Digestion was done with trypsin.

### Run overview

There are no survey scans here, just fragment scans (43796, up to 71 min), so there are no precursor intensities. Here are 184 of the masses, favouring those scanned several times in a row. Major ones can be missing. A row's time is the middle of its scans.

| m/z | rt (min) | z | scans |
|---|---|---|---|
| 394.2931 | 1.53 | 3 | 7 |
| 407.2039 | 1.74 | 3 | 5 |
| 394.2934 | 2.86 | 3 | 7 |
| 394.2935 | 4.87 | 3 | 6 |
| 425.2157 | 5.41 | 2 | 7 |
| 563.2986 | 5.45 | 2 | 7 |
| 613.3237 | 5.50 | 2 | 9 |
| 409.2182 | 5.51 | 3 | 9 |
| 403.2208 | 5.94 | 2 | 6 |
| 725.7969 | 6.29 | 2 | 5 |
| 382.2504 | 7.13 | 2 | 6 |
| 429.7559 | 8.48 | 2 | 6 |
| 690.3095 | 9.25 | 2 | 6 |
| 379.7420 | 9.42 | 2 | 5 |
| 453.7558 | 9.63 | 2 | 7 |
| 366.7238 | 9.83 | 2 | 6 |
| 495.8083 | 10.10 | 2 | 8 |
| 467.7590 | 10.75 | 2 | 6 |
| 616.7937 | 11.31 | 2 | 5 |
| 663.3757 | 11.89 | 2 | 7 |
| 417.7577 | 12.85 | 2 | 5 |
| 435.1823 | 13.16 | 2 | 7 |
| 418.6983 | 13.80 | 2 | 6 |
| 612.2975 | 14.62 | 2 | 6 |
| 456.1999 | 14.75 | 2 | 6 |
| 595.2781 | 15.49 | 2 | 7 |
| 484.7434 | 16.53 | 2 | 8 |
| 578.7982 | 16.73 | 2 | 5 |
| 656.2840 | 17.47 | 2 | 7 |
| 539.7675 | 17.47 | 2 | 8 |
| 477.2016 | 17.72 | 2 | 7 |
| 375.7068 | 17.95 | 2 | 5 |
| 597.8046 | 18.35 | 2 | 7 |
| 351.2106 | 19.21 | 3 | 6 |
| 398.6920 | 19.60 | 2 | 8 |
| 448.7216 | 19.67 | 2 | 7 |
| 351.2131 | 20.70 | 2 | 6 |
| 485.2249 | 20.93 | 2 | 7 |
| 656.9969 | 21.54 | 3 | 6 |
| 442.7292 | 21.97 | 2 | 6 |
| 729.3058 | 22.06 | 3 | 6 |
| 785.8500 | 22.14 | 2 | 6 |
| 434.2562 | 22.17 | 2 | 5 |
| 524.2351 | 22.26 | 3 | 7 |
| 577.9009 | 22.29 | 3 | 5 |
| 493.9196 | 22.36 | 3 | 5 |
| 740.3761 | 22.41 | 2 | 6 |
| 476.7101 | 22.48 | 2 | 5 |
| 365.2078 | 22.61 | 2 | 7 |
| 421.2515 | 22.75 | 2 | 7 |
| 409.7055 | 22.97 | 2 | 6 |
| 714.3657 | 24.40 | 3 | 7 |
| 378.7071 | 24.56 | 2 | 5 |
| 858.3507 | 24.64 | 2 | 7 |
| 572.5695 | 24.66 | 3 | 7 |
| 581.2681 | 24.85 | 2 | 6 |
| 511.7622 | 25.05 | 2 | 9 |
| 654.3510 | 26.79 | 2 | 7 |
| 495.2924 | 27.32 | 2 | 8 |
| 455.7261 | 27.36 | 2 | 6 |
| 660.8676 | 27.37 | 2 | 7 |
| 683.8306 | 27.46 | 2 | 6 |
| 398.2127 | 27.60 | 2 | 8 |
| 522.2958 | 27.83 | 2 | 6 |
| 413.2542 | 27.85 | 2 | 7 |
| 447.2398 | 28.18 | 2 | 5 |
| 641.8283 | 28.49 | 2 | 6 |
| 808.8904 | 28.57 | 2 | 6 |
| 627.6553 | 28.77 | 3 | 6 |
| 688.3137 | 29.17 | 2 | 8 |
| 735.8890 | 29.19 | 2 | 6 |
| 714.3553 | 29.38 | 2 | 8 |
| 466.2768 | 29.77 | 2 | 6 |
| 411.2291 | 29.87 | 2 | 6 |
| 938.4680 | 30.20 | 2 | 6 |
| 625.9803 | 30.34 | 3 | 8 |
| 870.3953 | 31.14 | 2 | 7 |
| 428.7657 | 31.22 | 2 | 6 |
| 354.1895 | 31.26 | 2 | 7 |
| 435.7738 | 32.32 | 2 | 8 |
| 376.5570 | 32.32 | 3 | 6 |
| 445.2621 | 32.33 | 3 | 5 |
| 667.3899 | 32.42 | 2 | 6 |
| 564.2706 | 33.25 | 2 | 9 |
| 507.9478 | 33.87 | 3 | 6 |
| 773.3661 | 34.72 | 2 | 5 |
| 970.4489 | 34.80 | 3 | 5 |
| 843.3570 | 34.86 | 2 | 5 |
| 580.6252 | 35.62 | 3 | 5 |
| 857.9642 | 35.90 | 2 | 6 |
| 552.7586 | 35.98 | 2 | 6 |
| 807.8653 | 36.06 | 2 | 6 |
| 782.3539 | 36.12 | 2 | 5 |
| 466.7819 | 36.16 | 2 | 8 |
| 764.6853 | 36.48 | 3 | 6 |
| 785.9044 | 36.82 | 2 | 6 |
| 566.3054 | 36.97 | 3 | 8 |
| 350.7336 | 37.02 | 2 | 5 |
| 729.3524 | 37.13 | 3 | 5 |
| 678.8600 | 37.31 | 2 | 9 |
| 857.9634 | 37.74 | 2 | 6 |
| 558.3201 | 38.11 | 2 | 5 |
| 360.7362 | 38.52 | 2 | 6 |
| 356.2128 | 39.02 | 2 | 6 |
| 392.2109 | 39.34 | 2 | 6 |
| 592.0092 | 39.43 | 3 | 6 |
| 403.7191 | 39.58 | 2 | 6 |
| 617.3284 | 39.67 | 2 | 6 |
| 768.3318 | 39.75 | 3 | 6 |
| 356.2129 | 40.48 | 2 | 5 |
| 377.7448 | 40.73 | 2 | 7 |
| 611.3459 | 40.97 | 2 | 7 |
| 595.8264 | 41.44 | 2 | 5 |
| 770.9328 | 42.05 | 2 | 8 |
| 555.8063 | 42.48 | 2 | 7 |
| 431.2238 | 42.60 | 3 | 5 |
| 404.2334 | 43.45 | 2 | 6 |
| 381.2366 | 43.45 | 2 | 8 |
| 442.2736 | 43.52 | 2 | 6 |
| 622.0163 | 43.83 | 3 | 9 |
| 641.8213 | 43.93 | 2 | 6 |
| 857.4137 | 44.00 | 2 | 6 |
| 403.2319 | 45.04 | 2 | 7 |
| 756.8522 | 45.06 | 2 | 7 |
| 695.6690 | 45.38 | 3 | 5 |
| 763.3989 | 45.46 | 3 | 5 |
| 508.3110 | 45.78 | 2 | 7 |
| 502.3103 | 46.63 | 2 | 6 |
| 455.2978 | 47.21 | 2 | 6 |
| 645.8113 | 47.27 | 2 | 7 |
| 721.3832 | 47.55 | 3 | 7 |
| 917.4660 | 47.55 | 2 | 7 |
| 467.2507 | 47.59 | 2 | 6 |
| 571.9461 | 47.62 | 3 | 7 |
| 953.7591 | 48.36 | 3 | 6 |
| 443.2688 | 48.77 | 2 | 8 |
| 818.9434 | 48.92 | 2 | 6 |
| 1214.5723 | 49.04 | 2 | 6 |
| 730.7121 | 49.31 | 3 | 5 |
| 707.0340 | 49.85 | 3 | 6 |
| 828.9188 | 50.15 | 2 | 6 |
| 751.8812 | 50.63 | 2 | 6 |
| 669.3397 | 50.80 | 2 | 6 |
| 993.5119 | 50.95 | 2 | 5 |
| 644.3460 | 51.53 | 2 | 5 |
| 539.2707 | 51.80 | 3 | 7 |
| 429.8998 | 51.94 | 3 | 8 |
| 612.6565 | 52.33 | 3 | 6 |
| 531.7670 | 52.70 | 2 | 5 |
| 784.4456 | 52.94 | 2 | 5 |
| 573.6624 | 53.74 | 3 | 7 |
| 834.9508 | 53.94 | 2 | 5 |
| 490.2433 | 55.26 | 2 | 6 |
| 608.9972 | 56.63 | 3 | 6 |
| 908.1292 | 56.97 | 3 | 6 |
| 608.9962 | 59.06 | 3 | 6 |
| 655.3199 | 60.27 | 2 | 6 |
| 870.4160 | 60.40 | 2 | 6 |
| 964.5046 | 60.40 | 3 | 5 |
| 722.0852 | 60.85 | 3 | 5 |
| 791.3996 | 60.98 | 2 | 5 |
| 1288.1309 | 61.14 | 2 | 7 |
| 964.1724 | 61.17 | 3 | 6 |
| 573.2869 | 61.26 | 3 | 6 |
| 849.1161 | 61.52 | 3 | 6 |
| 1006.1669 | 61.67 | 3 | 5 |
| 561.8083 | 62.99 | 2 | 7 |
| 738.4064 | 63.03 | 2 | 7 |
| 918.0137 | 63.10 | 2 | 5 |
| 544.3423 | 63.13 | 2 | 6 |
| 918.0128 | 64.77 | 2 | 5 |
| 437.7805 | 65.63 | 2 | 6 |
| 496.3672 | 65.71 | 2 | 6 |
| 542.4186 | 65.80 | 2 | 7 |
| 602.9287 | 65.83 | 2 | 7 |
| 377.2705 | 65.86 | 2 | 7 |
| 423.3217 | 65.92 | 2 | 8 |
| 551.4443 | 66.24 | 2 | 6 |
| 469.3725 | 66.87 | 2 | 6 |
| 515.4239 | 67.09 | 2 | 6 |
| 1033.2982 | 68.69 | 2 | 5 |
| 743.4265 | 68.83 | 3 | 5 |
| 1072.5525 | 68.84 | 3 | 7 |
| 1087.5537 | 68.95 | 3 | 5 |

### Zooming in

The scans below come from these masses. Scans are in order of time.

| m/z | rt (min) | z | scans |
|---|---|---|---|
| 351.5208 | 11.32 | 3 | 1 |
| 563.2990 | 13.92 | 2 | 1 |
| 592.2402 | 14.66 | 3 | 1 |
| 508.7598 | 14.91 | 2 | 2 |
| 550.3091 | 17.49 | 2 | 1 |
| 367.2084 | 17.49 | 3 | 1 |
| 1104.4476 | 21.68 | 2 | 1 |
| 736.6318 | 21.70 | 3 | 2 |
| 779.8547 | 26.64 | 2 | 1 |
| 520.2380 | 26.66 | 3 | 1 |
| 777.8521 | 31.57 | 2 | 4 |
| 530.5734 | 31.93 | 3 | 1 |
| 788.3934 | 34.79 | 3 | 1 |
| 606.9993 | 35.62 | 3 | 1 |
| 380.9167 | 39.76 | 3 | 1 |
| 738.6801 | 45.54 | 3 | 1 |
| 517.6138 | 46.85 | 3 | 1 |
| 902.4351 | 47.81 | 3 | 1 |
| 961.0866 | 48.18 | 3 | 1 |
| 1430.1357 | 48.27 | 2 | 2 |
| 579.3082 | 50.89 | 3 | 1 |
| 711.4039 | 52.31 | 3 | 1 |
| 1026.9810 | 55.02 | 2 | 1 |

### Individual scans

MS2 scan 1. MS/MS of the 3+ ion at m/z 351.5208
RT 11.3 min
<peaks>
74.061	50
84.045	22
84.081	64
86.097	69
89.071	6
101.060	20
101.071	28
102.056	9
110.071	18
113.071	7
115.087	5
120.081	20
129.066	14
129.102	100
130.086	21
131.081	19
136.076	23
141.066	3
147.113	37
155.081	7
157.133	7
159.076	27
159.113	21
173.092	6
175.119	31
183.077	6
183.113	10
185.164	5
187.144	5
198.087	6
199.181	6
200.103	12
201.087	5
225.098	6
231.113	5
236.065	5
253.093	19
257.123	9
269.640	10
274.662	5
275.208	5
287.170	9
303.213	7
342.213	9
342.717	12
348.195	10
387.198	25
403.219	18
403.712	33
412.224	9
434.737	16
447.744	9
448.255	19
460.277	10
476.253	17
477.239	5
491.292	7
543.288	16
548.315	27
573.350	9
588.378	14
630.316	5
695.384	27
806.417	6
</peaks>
Rank 1: none found

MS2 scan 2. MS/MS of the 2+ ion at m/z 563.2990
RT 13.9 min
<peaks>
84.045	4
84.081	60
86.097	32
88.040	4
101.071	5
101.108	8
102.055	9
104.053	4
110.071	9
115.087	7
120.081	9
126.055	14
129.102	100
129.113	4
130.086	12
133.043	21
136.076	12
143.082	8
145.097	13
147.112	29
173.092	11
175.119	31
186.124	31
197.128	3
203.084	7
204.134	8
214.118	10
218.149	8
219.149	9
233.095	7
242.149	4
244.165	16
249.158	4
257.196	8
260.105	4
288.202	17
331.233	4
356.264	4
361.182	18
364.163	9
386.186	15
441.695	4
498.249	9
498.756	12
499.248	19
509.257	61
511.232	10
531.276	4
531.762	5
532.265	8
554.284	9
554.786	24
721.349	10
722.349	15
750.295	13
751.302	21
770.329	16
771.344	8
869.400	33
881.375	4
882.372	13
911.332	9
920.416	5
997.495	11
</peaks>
Rank 1: KKVC(+57.02)VFC(+57.02)GK
Certainty: near certain
Fragment annotation:
<peaks>
84.045	4 none
84.081	60 imm(K-17)
86.097	32 none
88.040	4 none
101.071	5 none
101.108	8 a1
102.055	9 none
104.053	4 none
110.071	9 none
115.087	7 none
120.081	9 imm(F)
126.055	14 none
129.102	100 y1-18
129.113	4 none
130.086	12 y1-17
133.043	21 imm(C(cam))
136.076	12 none
143.082	8 none
145.097	13 none
147.112	29 y1
173.092	11 none
175.119	31 none
186.124	31 y2-18
197.128	3 none
203.084	7 none
204.134	8 y2
214.118	10 none
218.149	8 none
219.149	9 none
233.095	7 none
242.149	4 none
244.165	16 none
249.158	4 none
257.196	8 b2
260.105	4 none
288.202	17 none
331.233	4 none
356.264	4 b3
361.182	18 none
364.163	9 y3
386.186	15 none
441.695	4 none
498.249	9 none
498.756	12 none
499.248	19 y8(2+)
509.257	61 none
511.232	10 y4
531.276	4 none
531.762	5 none
532.265	8 none
554.284	9 none
554.786	24 prec-17(2+)
721.349	10 none
722.349	15 none
750.295	13 none
751.302	21 none
770.329	16 y6
771.344	8 none
869.400	33 y7
881.375	4 none
882.372	13 none
911.332	9 none
920.416	5 none
997.495	11 y8
</peaks>

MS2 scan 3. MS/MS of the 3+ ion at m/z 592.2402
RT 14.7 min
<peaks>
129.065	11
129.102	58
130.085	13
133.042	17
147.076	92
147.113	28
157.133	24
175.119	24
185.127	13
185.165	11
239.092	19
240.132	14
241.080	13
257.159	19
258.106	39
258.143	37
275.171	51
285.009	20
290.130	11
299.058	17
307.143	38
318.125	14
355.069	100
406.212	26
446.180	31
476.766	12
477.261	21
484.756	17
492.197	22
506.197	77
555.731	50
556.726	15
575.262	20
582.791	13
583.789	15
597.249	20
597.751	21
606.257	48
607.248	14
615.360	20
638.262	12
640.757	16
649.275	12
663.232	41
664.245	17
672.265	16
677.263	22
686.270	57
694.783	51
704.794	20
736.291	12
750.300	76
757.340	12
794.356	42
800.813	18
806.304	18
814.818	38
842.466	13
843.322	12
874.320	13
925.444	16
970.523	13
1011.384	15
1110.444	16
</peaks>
Rank 1: RC(+57.02)EC(+57.02)GPGGHVTC(+57.02)QEGA
Certainty: near certain
Fragment annotation:
<peaks>
129.065	11 y2-18
129.102	58 none
130.085	13 none
133.042	17 imm(C(cam))
147.076	92 y2
147.113	28 none
157.133	24 none
175.119	24 none
185.127	13 none
185.165	11 none
239.092	19 none
240.132	14 none
241.080	13 none
257.159	19 none
258.106	39 y3-18
258.143	37 none
275.171	51 none
285.009	20 none
290.130	11 none
299.058	17 none
307.143	38 none
318.125	14 none
355.069	100 none
406.212	26 none
446.180	31 b3
476.766	12 none
477.261	21 none
484.756	17 none
492.197	22 none
506.197	77 b9(2+)
555.731	50 b10(2+)
556.726	15 none
575.262	20 none
582.791	13 none
583.789	15 none
597.249	20 b11-18(2+)
597.751	21 b11-18(2+) M+1
606.257	48 b11(2+)
607.248	14 none
615.360	20 none
638.262	12 none
640.757	16 none
649.275	12 none
663.232	41 b5
664.245	17 none
672.265	16 none
677.263	22 b12-18(2+)
686.270	57 b12(2+)
694.783	51 none
704.794	20 none
736.291	12 none
750.300	76 b13(2+)
757.340	12 none
794.356	42 none
800.813	18 none
806.304	18 b14-17(2+)
814.818	38 b14(2+)
842.466	13 none
843.322	12 b15(2+)
874.320	13 b8
925.444	16 none
970.523	13 none
1011.384	15 b9
1110.444	16 b10
</peaks>

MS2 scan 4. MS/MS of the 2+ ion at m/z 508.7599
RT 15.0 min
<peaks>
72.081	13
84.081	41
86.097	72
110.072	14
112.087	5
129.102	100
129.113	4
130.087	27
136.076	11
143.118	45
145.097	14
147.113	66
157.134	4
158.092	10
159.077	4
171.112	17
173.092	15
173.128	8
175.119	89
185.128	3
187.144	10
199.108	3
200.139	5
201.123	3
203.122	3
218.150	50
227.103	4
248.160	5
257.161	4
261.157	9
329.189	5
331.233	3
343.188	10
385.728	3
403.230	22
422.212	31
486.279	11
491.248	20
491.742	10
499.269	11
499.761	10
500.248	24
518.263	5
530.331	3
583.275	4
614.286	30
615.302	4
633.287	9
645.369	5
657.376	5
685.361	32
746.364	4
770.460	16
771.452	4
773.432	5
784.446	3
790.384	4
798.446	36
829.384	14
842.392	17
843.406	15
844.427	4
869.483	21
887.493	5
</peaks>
Rank 1: GLGRDDVER
Certainty: very likely
Fragment annotation:
<peaks>
72.081	13 imm(V)
84.081	41 none
86.097	72 imm(L/I)
110.072	14 none
112.087	5 imm(R-17)
129.102	100 none
129.113	4 imm(R)
130.087	27 none
136.076	11 none
143.118	45 a2
145.097	14 none
147.113	66 none
157.134	4 none
158.092	10 y1-17
159.077	4 none
171.112	17 b2
173.092	15 none
173.128	8 none
175.119	89 y1
185.128	3 none
187.144	10 none
199.108	3 none
200.139	5 a3
201.123	3 none
203.122	3 none
218.150	50 none
227.103	4 none
248.160	5 none
257.161	4 none
261.157	9 none
329.189	5 none
331.233	3 none
343.188	10 none
385.728	3 none
403.230	22 y3
422.212	31 none
486.279	11 none
491.248	20 none
491.742	10 none
499.269	11 b5
499.761	10 prec-18(2+)
500.248	24 prec-17(2+)
518.263	5 y4
530.331	3 none
583.275	4 none
614.286	30 b6
615.302	4 none
633.287	9 y5
645.369	5 none
657.376	5 none
685.361	32 none
746.364	4 none
770.460	16 none
771.452	4 none
773.432	5 none
784.446	3 none
790.384	4 none
798.446	36 none
829.384	14 y7-17
842.392	17 b8
843.406	15 none
844.427	4 none
869.483	21 none
887.493	5 none
</peaks>

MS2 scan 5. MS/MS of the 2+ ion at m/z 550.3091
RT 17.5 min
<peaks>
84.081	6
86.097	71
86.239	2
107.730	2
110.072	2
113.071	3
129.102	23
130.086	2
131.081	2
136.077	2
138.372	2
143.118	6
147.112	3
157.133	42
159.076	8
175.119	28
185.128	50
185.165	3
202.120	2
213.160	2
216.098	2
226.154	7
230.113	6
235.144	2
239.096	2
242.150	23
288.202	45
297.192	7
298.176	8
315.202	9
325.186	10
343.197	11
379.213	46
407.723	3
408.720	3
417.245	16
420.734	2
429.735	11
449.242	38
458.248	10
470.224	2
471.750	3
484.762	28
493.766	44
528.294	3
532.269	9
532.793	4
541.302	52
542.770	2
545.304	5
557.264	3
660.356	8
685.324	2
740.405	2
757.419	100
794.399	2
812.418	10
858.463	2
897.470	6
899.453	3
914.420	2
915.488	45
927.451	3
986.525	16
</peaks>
Rank 1: IAGTPKDEIR
Certainty: near certain
Fragment annotation:
<peaks>
84.081	6 imm(K-17)
86.097	71 imm(L/I)
86.239	2 none
107.730	2 none
110.072	2 none
113.071	3 none
129.102	23 none
130.086	2 none
131.081	2 GT-28 internal
136.077	2 none
138.372	2 none
143.118	6 none
147.112	3 none
157.133	42 a2
159.076	8 GT internal
175.119	28 y1
185.128	50 b2
185.165	3 none
202.120	2 none
213.160	2 none
216.098	2 none
226.154	7 PK internal
230.113	6 AGT internal
235.144	2 none
239.096	2 none
242.150	23 b3
288.202	45 y2
297.192	7 none
298.176	8 none
315.202	9 a4
325.186	10 b4-18
343.197	11 b4
379.213	46 y6(2+)
407.723	3 none
408.720	3 none
417.245	16 y3
420.734	2 y7-18(2+)
429.735	11 y7(2+)
449.242	38 y8-18(2+)
458.248	10 y8(2+)
470.224	2 PKDE internal
471.750	3 none
484.762	28 y9-18(2+)
493.766	44 y9(2+)
528.294	3 none
532.269	9 y4
532.793	4 none
541.302	52 prec-18(2+)
542.770	2 none
545.304	5 none
557.264	3 none
660.356	8 none
685.324	2 none
740.405	2 none
757.419	100 y6
794.399	2 b8-18
812.418	10 b8
858.463	2 y7
897.470	6 y8-18
899.453	3 none
914.420	2 none
915.488	45 y8
927.451	3 none
986.525	16 y9
</peaks>

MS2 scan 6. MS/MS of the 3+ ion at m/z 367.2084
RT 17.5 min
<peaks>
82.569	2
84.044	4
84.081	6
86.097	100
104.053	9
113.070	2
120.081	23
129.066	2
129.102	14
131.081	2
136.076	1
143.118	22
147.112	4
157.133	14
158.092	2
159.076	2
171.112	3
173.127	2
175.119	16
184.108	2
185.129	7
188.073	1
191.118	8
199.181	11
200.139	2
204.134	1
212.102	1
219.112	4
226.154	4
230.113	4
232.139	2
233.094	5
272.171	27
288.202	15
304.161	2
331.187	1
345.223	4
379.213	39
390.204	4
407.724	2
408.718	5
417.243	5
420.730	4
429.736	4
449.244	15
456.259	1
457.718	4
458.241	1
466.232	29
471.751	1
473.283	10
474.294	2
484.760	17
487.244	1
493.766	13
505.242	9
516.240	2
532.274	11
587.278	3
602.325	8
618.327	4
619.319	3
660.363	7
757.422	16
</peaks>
Same neutral mass as scan 5, at another charge and at about the same time. The peaks in common include that scan's y2, y3, y4, y6, y6(2+), y7(2+), y8(2+) and y9(2+).
Rank 1: IAGTPKDEIR
Certainty: near certain
Fragment annotation:
<peaks>
82.569	2 none
84.044	4 imm(E-18)
84.081	6 imm(K-17)
86.097	100 imm(L/I)
104.053	9 none
113.070	2 none
120.081	23 none
129.066	2 AG internal
129.102	14 none
131.081	2 GT-28 internal
136.076	1 none
143.118	22 none
147.112	4 none
157.133	14 a2
158.092	2 y1-17
159.076	2 GT internal
171.112	3 none
173.127	2 none
175.119	16 y1
184.108	2 none
185.129	7 b2
188.073	1 none
191.118	8 none
199.181	11 none
200.139	2 none
204.134	1 none
212.102	1 AGT-18 internal
219.112	4 none
226.154	4 PK internal
230.113	4 AGT internal
232.139	2 none
233.094	5 none
272.171	27 none
288.202	15 y2
304.161	2 none
331.187	1 none
345.223	4 none
379.213	39 y6(2+)
390.204	4 none
407.724	2 none
408.718	5 none
417.243	5 y3
420.730	4 y7-18(2+)
429.736	4 y7(2+)
449.244	15 y8-18(2+)
456.259	1 none
457.718	4 none
458.241	1 y8(2+)
466.232	29 none
471.751	1 none
473.283	10 none
474.294	2 none
484.760	17 y9-18(2+)
487.244	1 none
493.766	13 y9(2+)
505.242	9 none
516.240	2 none
532.274	11 y4
587.278	3 none
602.325	8 none
618.327	4 none
619.319	3 none
660.363	7 y5
757.422	16 y6
</peaks>

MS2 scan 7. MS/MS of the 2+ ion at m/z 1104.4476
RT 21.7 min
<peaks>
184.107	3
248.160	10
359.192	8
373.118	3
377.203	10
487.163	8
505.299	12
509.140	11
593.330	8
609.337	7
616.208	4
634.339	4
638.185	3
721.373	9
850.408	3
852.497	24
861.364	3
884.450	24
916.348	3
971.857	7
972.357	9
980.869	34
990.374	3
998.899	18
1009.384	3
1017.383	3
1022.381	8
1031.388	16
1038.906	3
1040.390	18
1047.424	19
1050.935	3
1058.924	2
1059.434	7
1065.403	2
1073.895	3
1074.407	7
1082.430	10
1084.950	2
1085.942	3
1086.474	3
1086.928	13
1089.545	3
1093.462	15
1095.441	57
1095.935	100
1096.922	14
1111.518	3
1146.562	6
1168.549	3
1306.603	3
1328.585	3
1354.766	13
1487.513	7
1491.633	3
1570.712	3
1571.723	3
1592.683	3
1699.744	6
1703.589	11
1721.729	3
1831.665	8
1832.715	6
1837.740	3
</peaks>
Rank 1: NPC(+57.02)DETYC(+57.02)GPAAESEKETK plus a sodium ion in place of a proton (+21.982 Da), site not determined
Certainty: very likely
Fragment annotation:
<peaks>
184.107	3 a2
248.160	10 y2
359.192	8 y3-18
373.118	3 PC(+57.02)D internal
377.203	10 y3
487.163	8 b4
505.299	12 y4
509.140	11 none
593.330	8 none
609.337	7 none
616.208	4 b5
634.339	4 y5
638.185	3 none
721.373	9 y6
850.408	3 none
852.497	24 none
861.364	3 y15(2+)
884.450	24 none
916.348	3 b16(2+)
971.857	7 b17-18(2+)
972.357	9 b17-17(2+)
980.869	34 b17(2+)
990.374	3 y17-17(2+)
998.899	18 y17(2+)
1009.384	3 none
1017.383	3 none
1022.381	8 b18-18(2+)
1031.388	16 b18(2+)
1038.906	3 y18-17(2+)
1040.390	18 none
1047.424	19 y18(2+)
1050.935	3 none
1058.924	2 none
1059.434	7 none
1065.403	2 none
1073.895	3 none
1074.407	7 none
1082.430	10 none
1084.950	2 none
1085.942	3 none
1086.474	3 none
1086.928	13 none
1089.545	3 none
1093.462	15 none
1095.441	57 prec-18(2+)
1095.935	100 prec-17(2+)
1096.922	14 none
1111.518	3 y10
1146.562	6 none
1168.549	3 y11
1306.603	3 none
1328.585	3 y12
1354.766	13 none
1487.513	7 b13
1491.633	3 y13
1570.712	3 none
1571.723	3 none
1592.683	3 y14
1699.744	6 none
1703.589	11 b15
1721.729	3 y15
1831.665	8 b16
1832.715	6 none
1837.740	3 none
</peaks>

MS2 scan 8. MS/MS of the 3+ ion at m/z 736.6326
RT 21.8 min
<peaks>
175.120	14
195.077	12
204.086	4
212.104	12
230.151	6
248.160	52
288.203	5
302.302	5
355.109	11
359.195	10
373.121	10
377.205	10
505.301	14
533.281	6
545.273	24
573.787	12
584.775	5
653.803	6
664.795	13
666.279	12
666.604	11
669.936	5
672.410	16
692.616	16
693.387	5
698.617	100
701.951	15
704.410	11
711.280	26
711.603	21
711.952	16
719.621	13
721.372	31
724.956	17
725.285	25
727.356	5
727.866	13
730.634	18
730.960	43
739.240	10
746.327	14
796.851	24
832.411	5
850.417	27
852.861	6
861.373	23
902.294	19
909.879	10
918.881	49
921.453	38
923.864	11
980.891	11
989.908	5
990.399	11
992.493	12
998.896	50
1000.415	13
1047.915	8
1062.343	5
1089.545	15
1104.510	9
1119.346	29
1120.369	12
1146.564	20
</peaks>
The same neutral mass as scan 7, at another charge and at about the same time. A modification may sit on another residue here, which would move the fragments between the two sites. The peaks in common include that scan's y2, y3, y4, y6, y15(2+) and y17(2+).
Rank 1: NPC(+57.02)DETYC(+57.02)GPAAESEKETK with a sodium ion in place of a proton (+21.982 Da); the site is not settled
Certainty: very likely
Fragment annotation:
<peaks>
175.120	14 none
195.077	12 b2-17
204.086	4 none
212.104	12 b2
230.151	6 y2-18
248.160	52 y2
288.203	5 none
302.302	5 none
355.109	11 b3-17
359.195	10 y3-18
373.121	10 PC(+57.02)D internal
377.205	10 y3
505.301	14 y4
533.281	6 none
545.273	24 y10(2+)
573.787	12 y11(2+)
584.775	5 none
653.803	6 y12(2+)
664.795	13 none
666.279	12 none
666.604	11 none
669.936	5 none
672.410	16 none
692.616	16 none
693.387	5 none
698.617	100 y18(3+)
701.951	15 none
704.410	11 none
711.280	26 none
711.603	21 none
711.952	16 none
719.621	13 none
721.372	31 y6
724.956	17 none
725.285	25 none
727.356	5 none
727.866	13 none
730.634	18 prec-18(3+)
730.960	43 prec-17(3+)
739.240	10 b6
746.327	14 none
796.851	24 none
832.411	5 y7-18
850.417	27 y7
852.861	6 y15-17(2+)
861.373	23 y15(2+)
902.294	19 b7
909.879	10 y16-18(2+)
918.881	49 y16(2+)
921.453	38 y8
923.864	11 none
980.891	11 none
989.908	5 y17-18(2+)
990.399	11 y17-17(2+)
992.493	12 y9
998.896	50 y17(2+)
1000.415	13 none
1047.915	8 none
1062.343	5 b8
1089.545	15 y10
1104.510	9 none
1119.346	29 b9
1120.369	12 none
1146.564	20 y11
</peaks>

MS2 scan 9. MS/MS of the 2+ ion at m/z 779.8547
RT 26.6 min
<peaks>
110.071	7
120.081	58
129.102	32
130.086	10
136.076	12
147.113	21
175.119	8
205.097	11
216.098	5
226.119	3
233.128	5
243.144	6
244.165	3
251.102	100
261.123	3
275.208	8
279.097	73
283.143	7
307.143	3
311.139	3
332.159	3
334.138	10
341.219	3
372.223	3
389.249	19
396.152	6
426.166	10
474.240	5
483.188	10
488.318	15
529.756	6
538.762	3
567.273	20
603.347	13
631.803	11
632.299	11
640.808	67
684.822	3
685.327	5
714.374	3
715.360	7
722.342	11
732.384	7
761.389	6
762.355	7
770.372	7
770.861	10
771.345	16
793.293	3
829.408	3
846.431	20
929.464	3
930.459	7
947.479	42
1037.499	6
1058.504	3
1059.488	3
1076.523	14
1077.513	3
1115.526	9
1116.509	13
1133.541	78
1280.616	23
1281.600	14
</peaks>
Rank 1: DYFGETNEDVNKK
Certainty: near certain
Fragment annotation:
<peaks>
110.071	7 none
120.081	58 imm(F)
129.102	32 y1-18
130.086	10 y1-17
136.076	12 imm(Y)
147.113	21 y1
175.119	8 none
205.097	11 FG internal
216.098	5 TN internal
226.119	3 none
233.128	5 none
243.144	6 NK internal
244.165	3 none
251.102	100 a2
261.123	3 none
275.208	8 y2
279.097	73 b2
283.143	7 YF-28 internal
307.143	3 none
311.139	3 YF internal
332.159	3 none
334.138	10 FGE internal
341.219	3 none
372.223	3 y3-17
389.249	19 y3
396.152	6 none
426.166	10 b3
474.240	5 y8(2+)
483.188	10 b4
488.318	15 y4
529.756	6 y9-18(2+)
538.762	3 y9(2+)
567.273	20 y10(2+)
603.347	13 y5
631.803	11 y11-18(2+)
632.299	11 y11-17(2+)
640.808	67 y11(2+)
684.822	3 none
685.327	5 none
714.374	3 y6-18
715.360	7 y6-17
722.342	11 y12(2+)
732.384	7 y6
761.389	6 none
762.355	7 none
770.372	7 none
770.861	10 none
771.345	16 prec-17(2+)
793.293	3 none
829.408	3 y7-17
846.431	20 y7
929.464	3 y8-18
930.459	7 y8-17
947.479	42 y8
1037.499	6 none
1058.504	3 y9-18
1059.488	3 y9-17
1076.523	14 y9
1077.513	3 none
1115.526	9 y10-18
1116.509	13 y10-17
1133.541	78 y10
1280.616	23 y11
1281.600	14 none
</peaks>

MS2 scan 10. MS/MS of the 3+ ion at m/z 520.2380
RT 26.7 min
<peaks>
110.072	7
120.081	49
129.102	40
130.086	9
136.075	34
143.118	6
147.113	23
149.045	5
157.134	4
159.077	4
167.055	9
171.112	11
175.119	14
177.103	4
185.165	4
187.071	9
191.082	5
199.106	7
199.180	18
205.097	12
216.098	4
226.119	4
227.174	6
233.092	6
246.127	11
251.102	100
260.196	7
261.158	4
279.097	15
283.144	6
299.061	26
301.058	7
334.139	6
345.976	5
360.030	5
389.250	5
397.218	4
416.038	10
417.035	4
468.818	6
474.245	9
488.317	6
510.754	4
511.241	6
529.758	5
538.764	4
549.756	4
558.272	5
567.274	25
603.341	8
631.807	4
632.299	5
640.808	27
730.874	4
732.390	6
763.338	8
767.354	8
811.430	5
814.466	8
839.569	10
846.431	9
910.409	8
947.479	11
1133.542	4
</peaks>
The same neutral mass as scan 9, in a different charge state and at about the same time. Recurring here: scan 9's y6, y7, y8, y8(2+), y9(2+), y10, y10(2+) and y11(2+).
Rank 1: DYFGETNEDVNKK
Certainty: near certain
Fragment annotation:
<peaks>
110.072	7 none
120.081	49 imm(F)
129.102	40 y1-18
130.086	9 y1-17
136.075	34 imm(Y)
143.118	6 none
147.113	23 y1
149.045	5 none
157.134	4 none
159.077	4 GE-28 internal
167.055	9 none
171.112	11 none
175.119	14 none
177.103	4 FG-28 internal
185.165	4 none
187.071	9 GE internal
191.082	5 none
199.106	7 none
199.180	18 none
205.097	12 FG internal
216.098	4 TN internal
226.119	4 none
227.174	6 none
233.092	6 none
246.127	11 none
251.102	100 a2
260.196	7 none
261.158	4 none
279.097	15 b2
283.144	6 none
299.061	26 none
301.058	7 none
334.139	6 FGE internal
345.976	5 none
360.030	5 none
389.250	5 y3
397.218	4 none
416.038	10 none
417.035	4 none
468.818	6 none
474.245	9 y8(2+)
488.317	6 y4
510.754	4 none
511.241	6 none
529.758	5 y9-18(2+)
538.764	4 y9(2+)
549.756	4 none
558.272	5 y10-18(2+)
567.274	25 y10(2+)
603.341	8 y5
631.807	4 y11-18(2+)
632.299	5 y11-17(2+)
640.808	27 y11(2+)
730.874	4 none
732.390	6 y6
763.338	8 none
767.354	8 none
811.430	5 none
814.466	8 none
839.569	10 none
846.431	9 y7
910.409	8 none
947.479	11 y8
1133.542	4 y10
</peaks>

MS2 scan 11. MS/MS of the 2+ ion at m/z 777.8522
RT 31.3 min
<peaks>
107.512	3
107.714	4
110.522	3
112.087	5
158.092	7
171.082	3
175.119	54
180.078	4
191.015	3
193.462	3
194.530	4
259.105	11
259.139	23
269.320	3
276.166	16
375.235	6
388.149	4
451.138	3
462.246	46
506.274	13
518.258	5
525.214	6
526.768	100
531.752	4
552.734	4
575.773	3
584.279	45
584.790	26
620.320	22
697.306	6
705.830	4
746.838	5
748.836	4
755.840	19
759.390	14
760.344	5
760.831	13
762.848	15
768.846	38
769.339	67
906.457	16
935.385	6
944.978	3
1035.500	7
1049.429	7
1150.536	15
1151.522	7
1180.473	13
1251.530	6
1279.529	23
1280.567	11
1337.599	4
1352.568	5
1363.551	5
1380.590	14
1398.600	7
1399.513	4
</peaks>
Rank 1: SGNEDEFRNMVTR
Certainty: near certain
Fragment annotation:
<peaks>
107.512	3 none
107.714	4 none
110.522	3 none
112.087	5 imm(R-17)
158.092	7 y1-17
171.082	3 none
175.119	54 y1
180.078	4 none
191.015	3 none
193.462	3 none
194.530	4 none
259.105	11 b3
259.139	23 y2-17
269.320	3 none
276.166	16 y2
375.235	6 y3
388.149	4 b4
451.138	3 none
462.246	46 y7(2+)
506.274	13 y4
518.258	5 y8-17(2+)
525.214	6 b9(2+)
526.768	100 y8(2+)
531.752	4 none
552.734	4 none
575.773	3 y9-17(2+)
584.279	45 y9(2+)
584.790	26 none
620.320	22 y5
697.306	6 y11-17(2+)
705.830	4 y11(2+)
746.838	5 none
748.836	4 none
755.840	19 none
759.390	14 y6-17
760.344	5 none
760.831	13 none
762.848	15 none
768.846	38 prec-18(2+)
769.339	67 prec-17(2+)
906.457	16 y7-17
935.385	6 b8
944.978	3 none
1035.500	7 y8-17
1049.429	7 b9
1150.536	15 y9-17
1151.522	7 none
1180.473	13 b10
1251.530	6 none
1279.529	23 b11
1280.567	11 none
1337.599	4 none
1352.568	5 none
1363.551	5 b12-17
1380.590	14 b12
1398.600	7 none
1399.513	4 none
</peaks>

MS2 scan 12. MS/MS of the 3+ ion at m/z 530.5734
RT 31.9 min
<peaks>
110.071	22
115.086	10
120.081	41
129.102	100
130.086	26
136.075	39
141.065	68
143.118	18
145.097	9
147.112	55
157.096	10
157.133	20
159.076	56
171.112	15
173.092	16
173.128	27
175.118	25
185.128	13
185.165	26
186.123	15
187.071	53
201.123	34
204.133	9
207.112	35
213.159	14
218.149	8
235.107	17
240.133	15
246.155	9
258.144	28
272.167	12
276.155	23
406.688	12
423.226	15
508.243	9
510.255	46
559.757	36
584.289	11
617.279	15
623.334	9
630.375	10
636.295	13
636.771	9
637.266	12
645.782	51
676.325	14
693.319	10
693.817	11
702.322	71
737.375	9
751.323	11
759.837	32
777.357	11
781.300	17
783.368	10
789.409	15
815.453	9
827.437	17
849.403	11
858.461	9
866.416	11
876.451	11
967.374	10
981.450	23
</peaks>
Rank 1: ADLGDHDENISFEK
Certainty: near certain
Fragment annotation:
<peaks>
110.071	22 imm(H)
115.086	10 none
120.081	41 imm(F)
129.102	100 y1-18
130.086	26 y1-17
136.075	39 none
141.065	68 none
143.118	18 LG-28 internal
145.097	9 none
147.112	55 y1
157.096	10 none
157.133	20 none
159.076	56 a2
171.112	15 LG internal
173.092	16 none
173.128	27 IS-28 internal
175.118	25 none
185.128	13 none
185.165	26 none
186.123	15 none
187.071	53 b2
201.123	34 IS internal
204.133	9 none
207.112	35 SF-28 internal
213.159	14 none
218.149	8 none
235.107	17 SF internal
240.133	15 none
246.155	9 none
258.144	28 y2-18
272.167	12 none
276.155	23 y2
406.688	12 none
423.226	15 y3
508.243	9 none
510.255	46 y4
559.757	36 y9(2+)
584.289	11 none
617.279	15 none
623.334	9 y5
630.375	10 none
636.295	13 none
636.771	9 y11-18(2+)
637.266	12 y11-17(2+)
645.782	51 y11(2+)
676.325	14 none
693.319	10 y12-18(2+)
693.817	11 y12-17(2+)
702.322	71 y12(2+)
737.375	9 y6
751.323	11 y13-17(2+)
759.837	32 y13(2+)
777.357	11 none
781.300	17 none
783.368	10 none
789.409	15 none
815.453	9 none
827.437	17 none
849.403	11 y7-17
858.461	9 none
866.416	11 y7
876.451	11 none
967.374	10 b9
981.450	23 y8
</peaks>

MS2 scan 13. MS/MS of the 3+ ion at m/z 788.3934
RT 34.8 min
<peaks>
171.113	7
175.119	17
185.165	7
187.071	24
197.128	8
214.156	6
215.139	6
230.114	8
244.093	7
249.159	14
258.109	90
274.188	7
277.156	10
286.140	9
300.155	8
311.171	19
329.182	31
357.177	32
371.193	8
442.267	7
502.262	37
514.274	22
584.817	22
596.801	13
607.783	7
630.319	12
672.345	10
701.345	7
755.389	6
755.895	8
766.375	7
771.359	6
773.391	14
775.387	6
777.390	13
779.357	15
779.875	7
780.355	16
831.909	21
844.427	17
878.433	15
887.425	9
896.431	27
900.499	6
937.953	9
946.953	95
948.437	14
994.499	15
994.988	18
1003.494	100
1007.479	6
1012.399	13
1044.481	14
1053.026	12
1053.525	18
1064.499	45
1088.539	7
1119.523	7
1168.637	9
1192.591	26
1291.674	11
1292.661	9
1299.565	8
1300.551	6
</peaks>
Rank 1: ADAVLTENEQVKGETFQPTER at M+1
Certainty: near certain
Fragment annotation:
<peaks>
171.113	7 AV internal
175.119	17 y1
185.165	7 none
187.071	24 b2
197.128	8 LT-18 internal
214.156	6 none
215.139	6 LT internal
230.114	8 a3
244.093	7 EN internal
249.159	14 none
258.109	90 b3
274.188	7 none
277.156	10 none
286.140	9 DAV internal
300.155	8 none
311.171	19 none
329.182	31 a4
357.177	32 b4
371.193	8 none
442.267	7 none
502.262	37 y4
514.274	22 none
584.817	22 none
596.801	13 y10(2+)
607.783	7 none
630.319	12 y5
672.345	10 none
701.345	7 none
755.389	6 none
755.895	8 none
766.375	7 y13-17(2+)
771.359	6 none
773.391	14 none
775.387	6 none
777.390	13 y6
779.357	15 none
779.875	7 none
780.355	16 none
831.909	21 y14(2+)
844.427	17 none
878.433	15 y7
887.425	9 y15-18(2+)
896.431	27 y15(2+)
900.499	6 none
937.953	9 y16-18(2+)
946.953	95 y16(2+)
948.437	14 none
994.499	15 none
994.988	18 y17-17(2+)
1003.494	100 y17(2+)
1007.479	6 y8
1012.399	13 none
1044.481	14 none
1053.026	12 y18(2+)
1053.525	18 y18(2+) M+1
1064.499	45 y9
1088.539	7 y19(2+)
1119.523	7 none
1168.637	9 none
1192.591	26 y10
1291.674	11 y11
1292.661	9 none
1299.565	8 none
1300.551	6 none
</peaks>

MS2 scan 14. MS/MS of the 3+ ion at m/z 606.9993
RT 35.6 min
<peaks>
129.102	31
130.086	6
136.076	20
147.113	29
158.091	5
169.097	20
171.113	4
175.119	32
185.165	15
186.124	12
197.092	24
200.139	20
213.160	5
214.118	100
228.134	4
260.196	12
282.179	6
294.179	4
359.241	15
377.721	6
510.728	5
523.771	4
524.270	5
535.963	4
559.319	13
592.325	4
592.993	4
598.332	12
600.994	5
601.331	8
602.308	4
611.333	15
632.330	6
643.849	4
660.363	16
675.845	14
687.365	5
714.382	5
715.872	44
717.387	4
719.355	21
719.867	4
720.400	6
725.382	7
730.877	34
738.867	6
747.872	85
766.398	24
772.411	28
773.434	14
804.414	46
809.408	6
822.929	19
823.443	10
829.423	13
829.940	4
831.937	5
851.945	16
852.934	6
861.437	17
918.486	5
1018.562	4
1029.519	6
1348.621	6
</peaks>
Rank 1: VNRIDRYELTAEALR
Certainty: near certain
Fragment annotation:
<peaks>
129.102	31 none
130.086	6 none
136.076	20 imm(Y)
147.113	29 none
158.091	5 y1-17
169.097	20 none
171.113	4 none
175.119	32 y1
185.165	15 none
186.124	12 a2
197.092	24 b2-17
200.139	20 none
213.160	5 none
214.118	100 b2
228.134	4 none
260.196	12 none
282.179	6 none
294.179	4 none
359.241	15 y3
377.721	6 b6(2+)
510.728	5 none
523.771	4 b8(2+)
524.270	5 y9-18(2+)
535.963	4 y13(3+)
559.319	13 y5
592.325	4 none
592.993	4 none
598.332	12 b5
600.994	5 prec-18(3+)
601.331	8 prec-17(3+)
602.308	4 none
611.333	15 y10(2+)
632.330	6 none
643.849	4 none
660.363	16 y6
675.845	14 none
687.365	5 none
714.382	5 none
715.872	44 none
717.387	4 none
719.355	21 none
719.867	4 none
720.400	6 none
725.382	7 y12(2+)
730.877	34 b12(2+)
738.867	6 none
747.872	85 none
766.398	24 b13(2+)
772.411	28 none
773.434	14 none
804.414	46 none
809.408	6 none
822.929	19 b14(2+)
823.443	10 none
829.423	13 none
829.940	4 none
831.937	5 none
851.945	16 y14-17(2+)
852.934	6 none
861.437	17 none
918.486	5 none
1018.562	4 none
1029.519	6 b8-17
1348.621	6 none
</peaks>

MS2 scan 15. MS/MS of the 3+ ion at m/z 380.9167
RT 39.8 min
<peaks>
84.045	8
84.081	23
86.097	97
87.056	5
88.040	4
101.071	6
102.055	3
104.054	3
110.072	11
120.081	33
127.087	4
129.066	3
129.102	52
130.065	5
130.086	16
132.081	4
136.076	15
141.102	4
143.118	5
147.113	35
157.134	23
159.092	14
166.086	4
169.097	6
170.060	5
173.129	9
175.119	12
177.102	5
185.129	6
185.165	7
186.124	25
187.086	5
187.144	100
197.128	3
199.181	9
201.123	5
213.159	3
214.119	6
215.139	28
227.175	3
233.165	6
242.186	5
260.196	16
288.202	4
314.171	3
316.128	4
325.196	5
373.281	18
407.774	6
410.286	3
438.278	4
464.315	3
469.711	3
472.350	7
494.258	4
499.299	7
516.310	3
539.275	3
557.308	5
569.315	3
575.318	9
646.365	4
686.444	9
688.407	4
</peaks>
Rank 1: NVIKDVVLLK
Certainty: near certain
Fragment annotation:
<peaks>
84.045	8 none
84.081	23 imm(K-17)
86.097	97 imm(L/I)
87.056	5 a1
88.040	4 imm(D)
101.071	6 none
102.055	3 none
104.054	3 none
110.072	11 none
120.081	33 none
127.087	4 none
129.066	3 none
129.102	52 y1-18
130.065	5 none
130.086	16 y1-17
132.081	4 none
136.076	15 none
141.102	4 none
143.118	5 none
147.113	35 y1
157.134	23 none
159.092	14 none
166.086	4 none
169.097	6 none
170.060	5 none
173.129	9 none
175.119	12 none
177.102	5 none
185.129	6 none
185.165	7 VI-28 internal
186.124	25 a2
187.086	5 none
187.144	100 y3(2+)
197.128	3 none
199.181	9 LL-28 internal
201.123	5 none
213.159	3 VI internal
214.119	6 b2
215.139	28 none
227.175	3 LL internal
233.165	6 none
242.186	5 y2-18
260.196	16 y2
288.202	4 none
314.171	3 DVV internal
316.128	4 none
325.196	5 none
373.281	18 y3
407.774	6 y7(2+)
410.286	3 none
438.278	4 none
464.315	3 y8(2+)
469.711	3 none
472.350	7 y4
494.258	4 none
499.299	7 none
516.310	3 none
539.275	3 none
557.308	5 none
569.315	3 none
575.318	9 none
646.365	4 none
686.444	9 y6
688.407	4 none
</peaks>

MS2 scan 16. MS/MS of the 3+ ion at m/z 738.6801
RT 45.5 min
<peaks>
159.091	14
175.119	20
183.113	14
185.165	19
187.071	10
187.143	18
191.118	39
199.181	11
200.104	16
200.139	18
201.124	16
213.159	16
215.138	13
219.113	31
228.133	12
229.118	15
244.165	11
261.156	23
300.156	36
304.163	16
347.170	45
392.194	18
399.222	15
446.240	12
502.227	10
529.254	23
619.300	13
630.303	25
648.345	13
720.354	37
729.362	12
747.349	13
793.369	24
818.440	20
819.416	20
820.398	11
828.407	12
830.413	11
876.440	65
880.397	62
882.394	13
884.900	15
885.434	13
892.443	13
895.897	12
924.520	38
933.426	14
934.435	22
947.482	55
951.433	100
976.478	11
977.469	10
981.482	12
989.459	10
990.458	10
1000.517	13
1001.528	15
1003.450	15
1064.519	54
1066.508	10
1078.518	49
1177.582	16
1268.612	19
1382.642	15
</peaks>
Rank 1: FAQVEEQNGFIASYTHMGGK
Certainty: near certain
Fragment annotation:
<peaks>
159.091	14 none
175.119	20 none
183.113	14 none
185.165	19 none
187.071	10 none
187.143	18 none
191.118	39 a2
199.181	11 none
200.104	16 AQ internal
200.139	18 QV-28 internal
201.124	16 VE-28 internal
213.159	16 none
215.138	13 none
219.113	31 b2
228.133	12 QV internal
229.118	15 VE internal
244.165	11 none
261.156	23 y3
300.156	36 none
304.163	16 none
347.170	45 b3
392.194	18 y4
399.222	15 none
446.240	12 b4
502.227	10 none
529.254	23 y5
619.300	13 none
630.303	25 y6
648.345	13 none
720.354	37 none
729.362	12 none
747.349	13 y14-17(2+)
793.369	24 y7
818.440	20 none
819.416	20 none
820.398	11 none
828.407	12 none
830.413	11 none
876.440	65 none
880.397	62 y8
882.394	13 none
884.900	15 y16(2+)
885.434	13 none
892.443	13 none
895.897	12 none
924.520	38 none
933.426	14 y9-18
934.435	22 y17(2+)
947.482	55 none
951.433	100 y9
976.478	11 none
977.469	10 none
981.482	12 none
989.459	10 y18-18(2+)
990.458	10 none
1000.517	13 none
1001.528	15 none
1003.450	15 b9
1064.519	54 y10
1066.508	10 none
1078.518	49 none
1177.582	16 none
1268.612	19 y12
1382.642	15 y13
</peaks>

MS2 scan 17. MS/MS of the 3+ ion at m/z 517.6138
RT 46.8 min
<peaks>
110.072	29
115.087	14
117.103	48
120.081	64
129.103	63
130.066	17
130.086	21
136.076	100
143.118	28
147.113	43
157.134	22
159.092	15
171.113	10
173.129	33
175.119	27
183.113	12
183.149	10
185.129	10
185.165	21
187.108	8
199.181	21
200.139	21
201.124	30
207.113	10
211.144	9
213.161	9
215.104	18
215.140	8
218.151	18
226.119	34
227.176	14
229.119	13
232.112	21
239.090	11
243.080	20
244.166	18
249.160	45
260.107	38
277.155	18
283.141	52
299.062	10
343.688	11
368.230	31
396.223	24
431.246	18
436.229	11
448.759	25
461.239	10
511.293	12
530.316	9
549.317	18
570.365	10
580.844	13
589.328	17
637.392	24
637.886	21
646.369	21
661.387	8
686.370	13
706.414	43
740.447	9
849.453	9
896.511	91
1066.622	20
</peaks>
Rank 1: VC(+57.02)PQGIPLHLFNR
Certainty: near certain
Fragment annotation:
<peaks>
110.072	29 imm(H)
115.087	14 none
117.103	48 none
120.081	64 imm(F)
129.103	63 none
130.066	17 none
130.086	21 none
136.076	100 none
143.118	28 none
147.113	43 none
157.134	22 none
159.092	15 none
171.113	10 none
173.129	33 none
175.119	27 y1
183.113	12 none
183.149	10 none
185.129	10 none
185.165	21 none
187.108	8 none
199.181	21 none
200.139	21 none
201.124	30 none
207.113	10 none
211.144	9 none
213.161	9 none
215.104	18 none
215.140	8 none
218.151	18 none
226.119	34 none
227.176	14 none
229.119	13 none
232.112	21 a2
239.090	11 none
243.080	20 none
244.166	18 none
249.160	45 none
260.107	38 b2
277.155	18 none
283.141	52 PQG internal
299.062	10 none
343.688	11 y5(2+)
368.230	31 none
396.223	24 PQGI internal
431.246	18 y11(3+)
436.229	11 y3
448.759	25 y7(2+)
461.239	10 none
511.293	12 none
530.316	9 none
549.317	18 y4
570.365	10 none
580.844	13 none
589.328	17 y10-17(2+)
637.392	24 none
637.886	21 none
646.369	21 y11(2+)
661.387	8 none
686.370	13 y5
706.414	43 none
740.447	9 none
849.453	9 none
896.511	91 y7
1066.622	20 y9
</peaks>

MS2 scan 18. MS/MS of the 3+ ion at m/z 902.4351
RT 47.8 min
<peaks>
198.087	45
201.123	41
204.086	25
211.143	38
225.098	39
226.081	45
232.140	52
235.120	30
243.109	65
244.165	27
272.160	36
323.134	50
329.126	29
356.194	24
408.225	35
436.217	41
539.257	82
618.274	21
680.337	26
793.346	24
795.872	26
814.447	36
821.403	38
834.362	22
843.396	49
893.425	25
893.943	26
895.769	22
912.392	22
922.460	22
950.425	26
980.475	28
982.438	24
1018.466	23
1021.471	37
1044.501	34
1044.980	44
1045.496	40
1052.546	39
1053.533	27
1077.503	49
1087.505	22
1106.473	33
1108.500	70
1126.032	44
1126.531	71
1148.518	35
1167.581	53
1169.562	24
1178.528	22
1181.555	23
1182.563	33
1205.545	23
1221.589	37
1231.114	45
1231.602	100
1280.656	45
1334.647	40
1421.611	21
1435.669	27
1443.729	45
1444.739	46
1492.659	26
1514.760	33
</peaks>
Rank 1: QNPLYEDTDLAYLDTHYYGGVKK at M+2
Certainty: likely
Other contenders: Q(+0.98)NPLYEDTDLAYLDTHYYGGVKK at M+1 [long shot]
Fragment annotation for the first candidate:
<peaks>
198.087	45 none
201.123	41 none
204.086	25 none
211.143	38 none
225.098	39 b2-18
226.081	45 b2-17
232.140	52 none
235.120	30 none
243.109	65 b2
244.165	27 none
272.160	36 none
323.134	50 b3-17
329.126	29 none
356.194	24 none
408.225	35 none
436.217	41 b4-17
539.257	82 none
618.274	21 PLYED internal
680.337	26 none
793.346	24 none
795.872	26 none
814.447	36 y7
821.403	38 none
834.362	22 none
843.396	49 none
893.425	25 none
893.943	26 none
895.769	22 prec-18(3+)
912.392	22 none
922.460	22 y16(2+)
950.425	26 none
980.475	28 none
982.438	24 none
1018.466	23 b17-17(2+)
1021.471	37 none
1044.501	34 y18(2+)
1044.980	44 none
1045.496	40 none
1052.546	39 y9
1053.533	27 none
1077.503	49 none
1087.505	22 none
1106.473	33 none
1108.500	70 b18(2+)
1126.032	44 y19(2+)
1126.531	71 y19(2+) M+1
1148.518	35 none
1167.581	53 y10
1169.562	24 none
1178.528	22 none
1181.555	23 none
1182.563	33 y20(2+)
1205.545	23 none
1221.589	37 none
1231.114	45 y21(2+)
1231.602	100 none
1280.656	45 y11
1334.647	40 none
1421.611	21 none
1435.669	27 none
1443.729	45 y12
1444.739	46 y12 M+1
1492.659	26 none
1514.760	33 y13
</peaks>

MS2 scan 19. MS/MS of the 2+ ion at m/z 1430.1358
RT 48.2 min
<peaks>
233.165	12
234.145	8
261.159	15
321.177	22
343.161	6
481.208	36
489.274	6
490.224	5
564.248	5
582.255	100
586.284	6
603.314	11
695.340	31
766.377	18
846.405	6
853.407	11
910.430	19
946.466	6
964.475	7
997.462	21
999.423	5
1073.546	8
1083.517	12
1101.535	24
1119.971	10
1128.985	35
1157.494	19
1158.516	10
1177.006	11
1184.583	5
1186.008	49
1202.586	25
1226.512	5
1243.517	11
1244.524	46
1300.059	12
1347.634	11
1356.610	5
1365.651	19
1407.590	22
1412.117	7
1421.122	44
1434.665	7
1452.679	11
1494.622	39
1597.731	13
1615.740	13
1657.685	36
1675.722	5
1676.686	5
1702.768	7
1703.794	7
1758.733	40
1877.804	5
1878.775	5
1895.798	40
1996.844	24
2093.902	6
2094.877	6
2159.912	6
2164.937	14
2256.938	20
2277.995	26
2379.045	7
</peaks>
Rank 1: FLLDNPYTHTYSYSC(+57.02)SGSAITC(+57.02)SSK
Certainty: near certain
Fragment annotation:
<peaks>
233.165	12 a2
234.145	8 y2
261.159	15 b2
321.177	22 y3
343.161	6 LDN internal
481.208	36 y4
489.274	6 b4
490.224	5 none
564.248	5 y5-18
582.255	100 y5
586.284	6 b5-17
603.314	11 b5
695.340	31 y6
766.377	18 y7
846.405	6 b7-17
853.407	11 y8
910.430	19 y9
946.466	6 b8-18
964.475	7 b8
997.462	21 y10
999.423	5 none
1073.546	8 a9
1083.517	12 b9-18
1101.535	24 b9
1119.971	10 y20-18(2+)
1128.985	35 y20(2+)
1157.494	19 y11
1158.516	10 none
1177.006	11 y21-18(2+)
1184.583	5 b10-18
1186.008	49 y21(2+)
1202.586	25 b10
1226.512	5 y12-18
1243.517	11 y22(2+)
1244.524	46 y12
1300.059	12 y23(2+)
1347.634	11 b11-18
1356.610	5 y24(2+)
1365.651	19 b11
1407.590	22 y13
1412.117	7 none
1421.122	44 prec-18(2+)
1434.665	7 b12-18
1452.679	11 b12
1494.622	39 y14
1597.731	13 b13-18
1615.740	13 b13
1657.685	36 y15
1675.722	5 none
1676.686	5 none
1702.768	7 b14
1703.794	7 none
1758.733	40 y16
1877.804	5 none
1878.775	5 y17-17
1895.798	40 y17
1996.844	24 y18
2093.902	6 b18
2094.877	6 none
2159.912	6 y19
2164.937	14 b19
2256.938	20 y20
2277.995	26 b20
2379.045	7 b21
</peaks>

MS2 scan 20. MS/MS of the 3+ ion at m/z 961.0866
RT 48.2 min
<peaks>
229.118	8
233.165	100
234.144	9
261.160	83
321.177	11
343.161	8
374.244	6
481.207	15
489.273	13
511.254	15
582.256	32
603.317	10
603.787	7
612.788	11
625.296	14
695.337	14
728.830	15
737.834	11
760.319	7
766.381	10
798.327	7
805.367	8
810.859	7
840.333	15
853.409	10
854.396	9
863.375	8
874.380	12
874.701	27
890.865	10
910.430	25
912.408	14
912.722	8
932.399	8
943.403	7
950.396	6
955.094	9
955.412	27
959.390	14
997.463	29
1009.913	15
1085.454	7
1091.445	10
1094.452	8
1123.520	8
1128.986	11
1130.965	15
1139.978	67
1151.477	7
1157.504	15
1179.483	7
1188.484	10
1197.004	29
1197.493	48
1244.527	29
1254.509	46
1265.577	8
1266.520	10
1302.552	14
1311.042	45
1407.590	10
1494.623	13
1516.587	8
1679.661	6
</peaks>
Rank 1: unknown

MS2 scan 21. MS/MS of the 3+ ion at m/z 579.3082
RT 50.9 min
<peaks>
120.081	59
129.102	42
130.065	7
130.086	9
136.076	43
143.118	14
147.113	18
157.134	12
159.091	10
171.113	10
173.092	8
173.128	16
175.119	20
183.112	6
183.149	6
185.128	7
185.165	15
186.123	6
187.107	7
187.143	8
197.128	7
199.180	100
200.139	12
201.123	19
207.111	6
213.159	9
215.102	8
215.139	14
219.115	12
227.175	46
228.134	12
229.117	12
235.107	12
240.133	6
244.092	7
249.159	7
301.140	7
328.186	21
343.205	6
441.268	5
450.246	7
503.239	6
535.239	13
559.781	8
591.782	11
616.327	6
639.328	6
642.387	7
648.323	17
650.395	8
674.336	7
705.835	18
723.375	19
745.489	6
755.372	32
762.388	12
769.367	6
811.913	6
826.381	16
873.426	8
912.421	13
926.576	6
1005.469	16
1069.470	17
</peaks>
Rank 1: no confident match

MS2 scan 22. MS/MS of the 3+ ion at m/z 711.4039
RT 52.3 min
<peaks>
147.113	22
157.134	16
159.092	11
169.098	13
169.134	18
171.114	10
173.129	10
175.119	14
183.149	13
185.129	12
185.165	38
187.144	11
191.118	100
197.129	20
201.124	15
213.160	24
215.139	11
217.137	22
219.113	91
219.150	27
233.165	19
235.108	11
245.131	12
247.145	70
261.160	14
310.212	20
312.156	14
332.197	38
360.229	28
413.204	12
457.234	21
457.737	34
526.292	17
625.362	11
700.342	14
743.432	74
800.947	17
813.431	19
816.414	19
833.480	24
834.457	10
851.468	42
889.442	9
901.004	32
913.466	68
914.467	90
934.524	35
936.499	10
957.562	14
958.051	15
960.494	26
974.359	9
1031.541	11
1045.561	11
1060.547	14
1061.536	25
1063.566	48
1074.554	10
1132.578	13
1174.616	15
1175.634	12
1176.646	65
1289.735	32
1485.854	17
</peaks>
Rank 1: AFIVTDPVLLETGTAEKVTK
Certainty: very likely
Fragment annotation:
<peaks>
147.113	22 y1
157.134	16 none
159.092	11 none
169.098	13 none
169.134	18 PV-28 internal
171.114	10 none
173.129	10 VT-28 internal
175.119	14 none
183.149	13 none
185.129	12 none
185.165	38 IV-28 internal
187.144	11 none
191.118	100 a2
197.129	20 PV internal
201.124	15 VT internal
213.160	24 IV internal
215.139	11 none
217.137	22 none
219.113	91 b2
219.150	27 none
233.165	19 FI-28 internal
235.108	11 none
245.131	12 none
247.145	70 none
261.160	14 FI internal
310.212	20 PVL internal
312.156	14 DPV internal
332.197	38 b3
360.229	28 FIV internal
413.204	12 VTDP internal
457.234	21 none
457.737	34 none
526.292	17 none
625.362	11 none
700.342	14 none
743.432	74 y14(2+)
800.947	17 y15(2+)
813.431	19 none
816.414	19 none
833.480	24 y8
834.457	10 none
851.468	42 y16(2+)
889.442	9 none
901.004	32 y17(2+)
913.466	68 none
914.467	90 none
934.524	35 y9
936.499	10 none
957.562	14 none
958.051	15 none
960.494	26 none
974.359	9 none
1031.541	11 none
1045.561	11 y10-18
1060.547	14 none
1061.536	25 none
1063.566	48 y10
1074.554	10 none
1132.578	13 none
1174.616	15 none
1175.634	12 none
1176.646	65 y11
1289.735	32 y12
1485.854	17 y14
</peaks>

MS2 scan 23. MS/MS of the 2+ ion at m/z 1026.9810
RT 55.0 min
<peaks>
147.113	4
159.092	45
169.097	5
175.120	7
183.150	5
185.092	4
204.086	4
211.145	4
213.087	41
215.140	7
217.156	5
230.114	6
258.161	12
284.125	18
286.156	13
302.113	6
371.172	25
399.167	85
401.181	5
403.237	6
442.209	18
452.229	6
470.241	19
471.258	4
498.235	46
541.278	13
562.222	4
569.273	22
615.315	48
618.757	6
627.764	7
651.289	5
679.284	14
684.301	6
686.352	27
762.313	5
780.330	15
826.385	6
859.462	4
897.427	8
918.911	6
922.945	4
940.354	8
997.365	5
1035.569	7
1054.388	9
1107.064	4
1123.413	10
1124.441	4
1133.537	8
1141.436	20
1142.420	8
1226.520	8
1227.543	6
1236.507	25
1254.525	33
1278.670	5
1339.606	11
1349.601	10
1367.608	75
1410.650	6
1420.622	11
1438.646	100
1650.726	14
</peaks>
Rank 1: SGSFYHTC(+57.02)GGSLIAPDWVV
Certainty: near certain
Fragment annotation:
<peaks>
147.113	4 none
159.092	45 imm(W)
169.097	5 AP internal
175.120	7 none
183.150	5 none
185.092	4 PD-28 internal
204.086	4 none
211.145	4 none
213.087	41 PD internal
215.140	7 none
217.156	5 y2
230.114	6 none
258.161	12 WV-28 internal
284.125	18 APD internal
286.156	13 WV internal
302.113	6 DW internal
371.172	25 none
399.167	85 PDW internal
401.181	5 DWV internal
403.237	6 y3
442.209	18 none
452.229	6 none
470.241	19 none
471.258	4 none
498.235	46 PDWV internal
541.278	13 none
562.222	4 b11-18(2+)
569.273	22 none
615.315	48 y5
618.757	6 b12-18(2+)
627.764	7 b12(2+)
651.289	5 a6
679.284	14 b6
684.301	6 b13(2+)
686.352	27 y6
762.313	5 b7-18
780.330	15 b7
826.385	6 none
859.462	4 none
897.427	8 none
918.911	6 b17(2+)
922.945	4 none
940.354	8 b8
997.365	5 none
1035.569	7 none
1054.388	9 none
1107.064	4 none
1123.413	10 b11-18
1124.441	4 none
1133.537	8 none
1141.436	20 b11
1142.420	8 none
1226.520	8 a12
1227.543	6 none
1236.507	25 b12-18
1254.525	33 b12
1278.670	5 none
1339.606	11 a13
1349.601	10 b13-18
1367.608	75 b13
1410.650	6 a14
1420.622	11 b14-18
1438.646	100 b14
1650.726	14 b16
</peaks>

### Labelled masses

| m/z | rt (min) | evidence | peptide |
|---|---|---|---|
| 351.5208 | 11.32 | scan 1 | unlabelled |
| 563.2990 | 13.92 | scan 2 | KKVC(+57.02)VFC(+57.02)GK |
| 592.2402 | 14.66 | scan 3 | RC(+57.02)EC(+57.02)GPGGHVTC(+57.02)QEGA |
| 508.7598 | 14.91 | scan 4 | GLGRDDVER |
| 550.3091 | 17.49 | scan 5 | IAGTPKDEIR |
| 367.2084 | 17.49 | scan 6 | IAGTPKDEIR |
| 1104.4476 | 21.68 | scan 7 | NPC(+57.02)DETYC(+57.02)GPAAESEKETK and a sodium ion in place of a proton (+21.982 Da), position not fixed by the fragments |
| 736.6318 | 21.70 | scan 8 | NPC(+57.02)DETYC(+57.02)GPAAESEKETK and a sodium ion in place of a proton (+21.982 Da), position not fixed by the fragments |
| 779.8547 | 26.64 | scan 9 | DYFGETNEDVNKK |
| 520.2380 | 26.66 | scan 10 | DYFGETNEDVNKK |
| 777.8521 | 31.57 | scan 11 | SGNEDEFRNMVTR |
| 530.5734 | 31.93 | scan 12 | ADLGDHDENISFEK |
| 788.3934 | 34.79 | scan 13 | ADAVLTENEQVKGETFQPTER at M+1 |
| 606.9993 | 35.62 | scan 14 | VNRIDRYELTAEALR |
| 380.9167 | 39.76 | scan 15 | NVIKDVVLLK |
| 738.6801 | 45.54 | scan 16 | FAQVEEQNGFIASYTHMGGK |
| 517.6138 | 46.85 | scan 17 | VC(+57.02)PQGIPLHLFNR |
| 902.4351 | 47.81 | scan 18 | QNPLYEDTDLAYLDTHYYGGVKK at M+2 (uncertain) |
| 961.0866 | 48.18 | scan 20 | unlabelled |
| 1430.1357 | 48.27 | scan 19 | FLLDNPYTHTYSYSC(+57.02)SGSAITC(+57.02)SSK |
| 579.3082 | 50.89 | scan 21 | unlabelled |
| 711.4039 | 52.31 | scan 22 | AFIVTDPVLLETGTAEKVTK |
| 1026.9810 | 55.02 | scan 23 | SGSFYHTC(+57.02)GGSLIAPDWVV |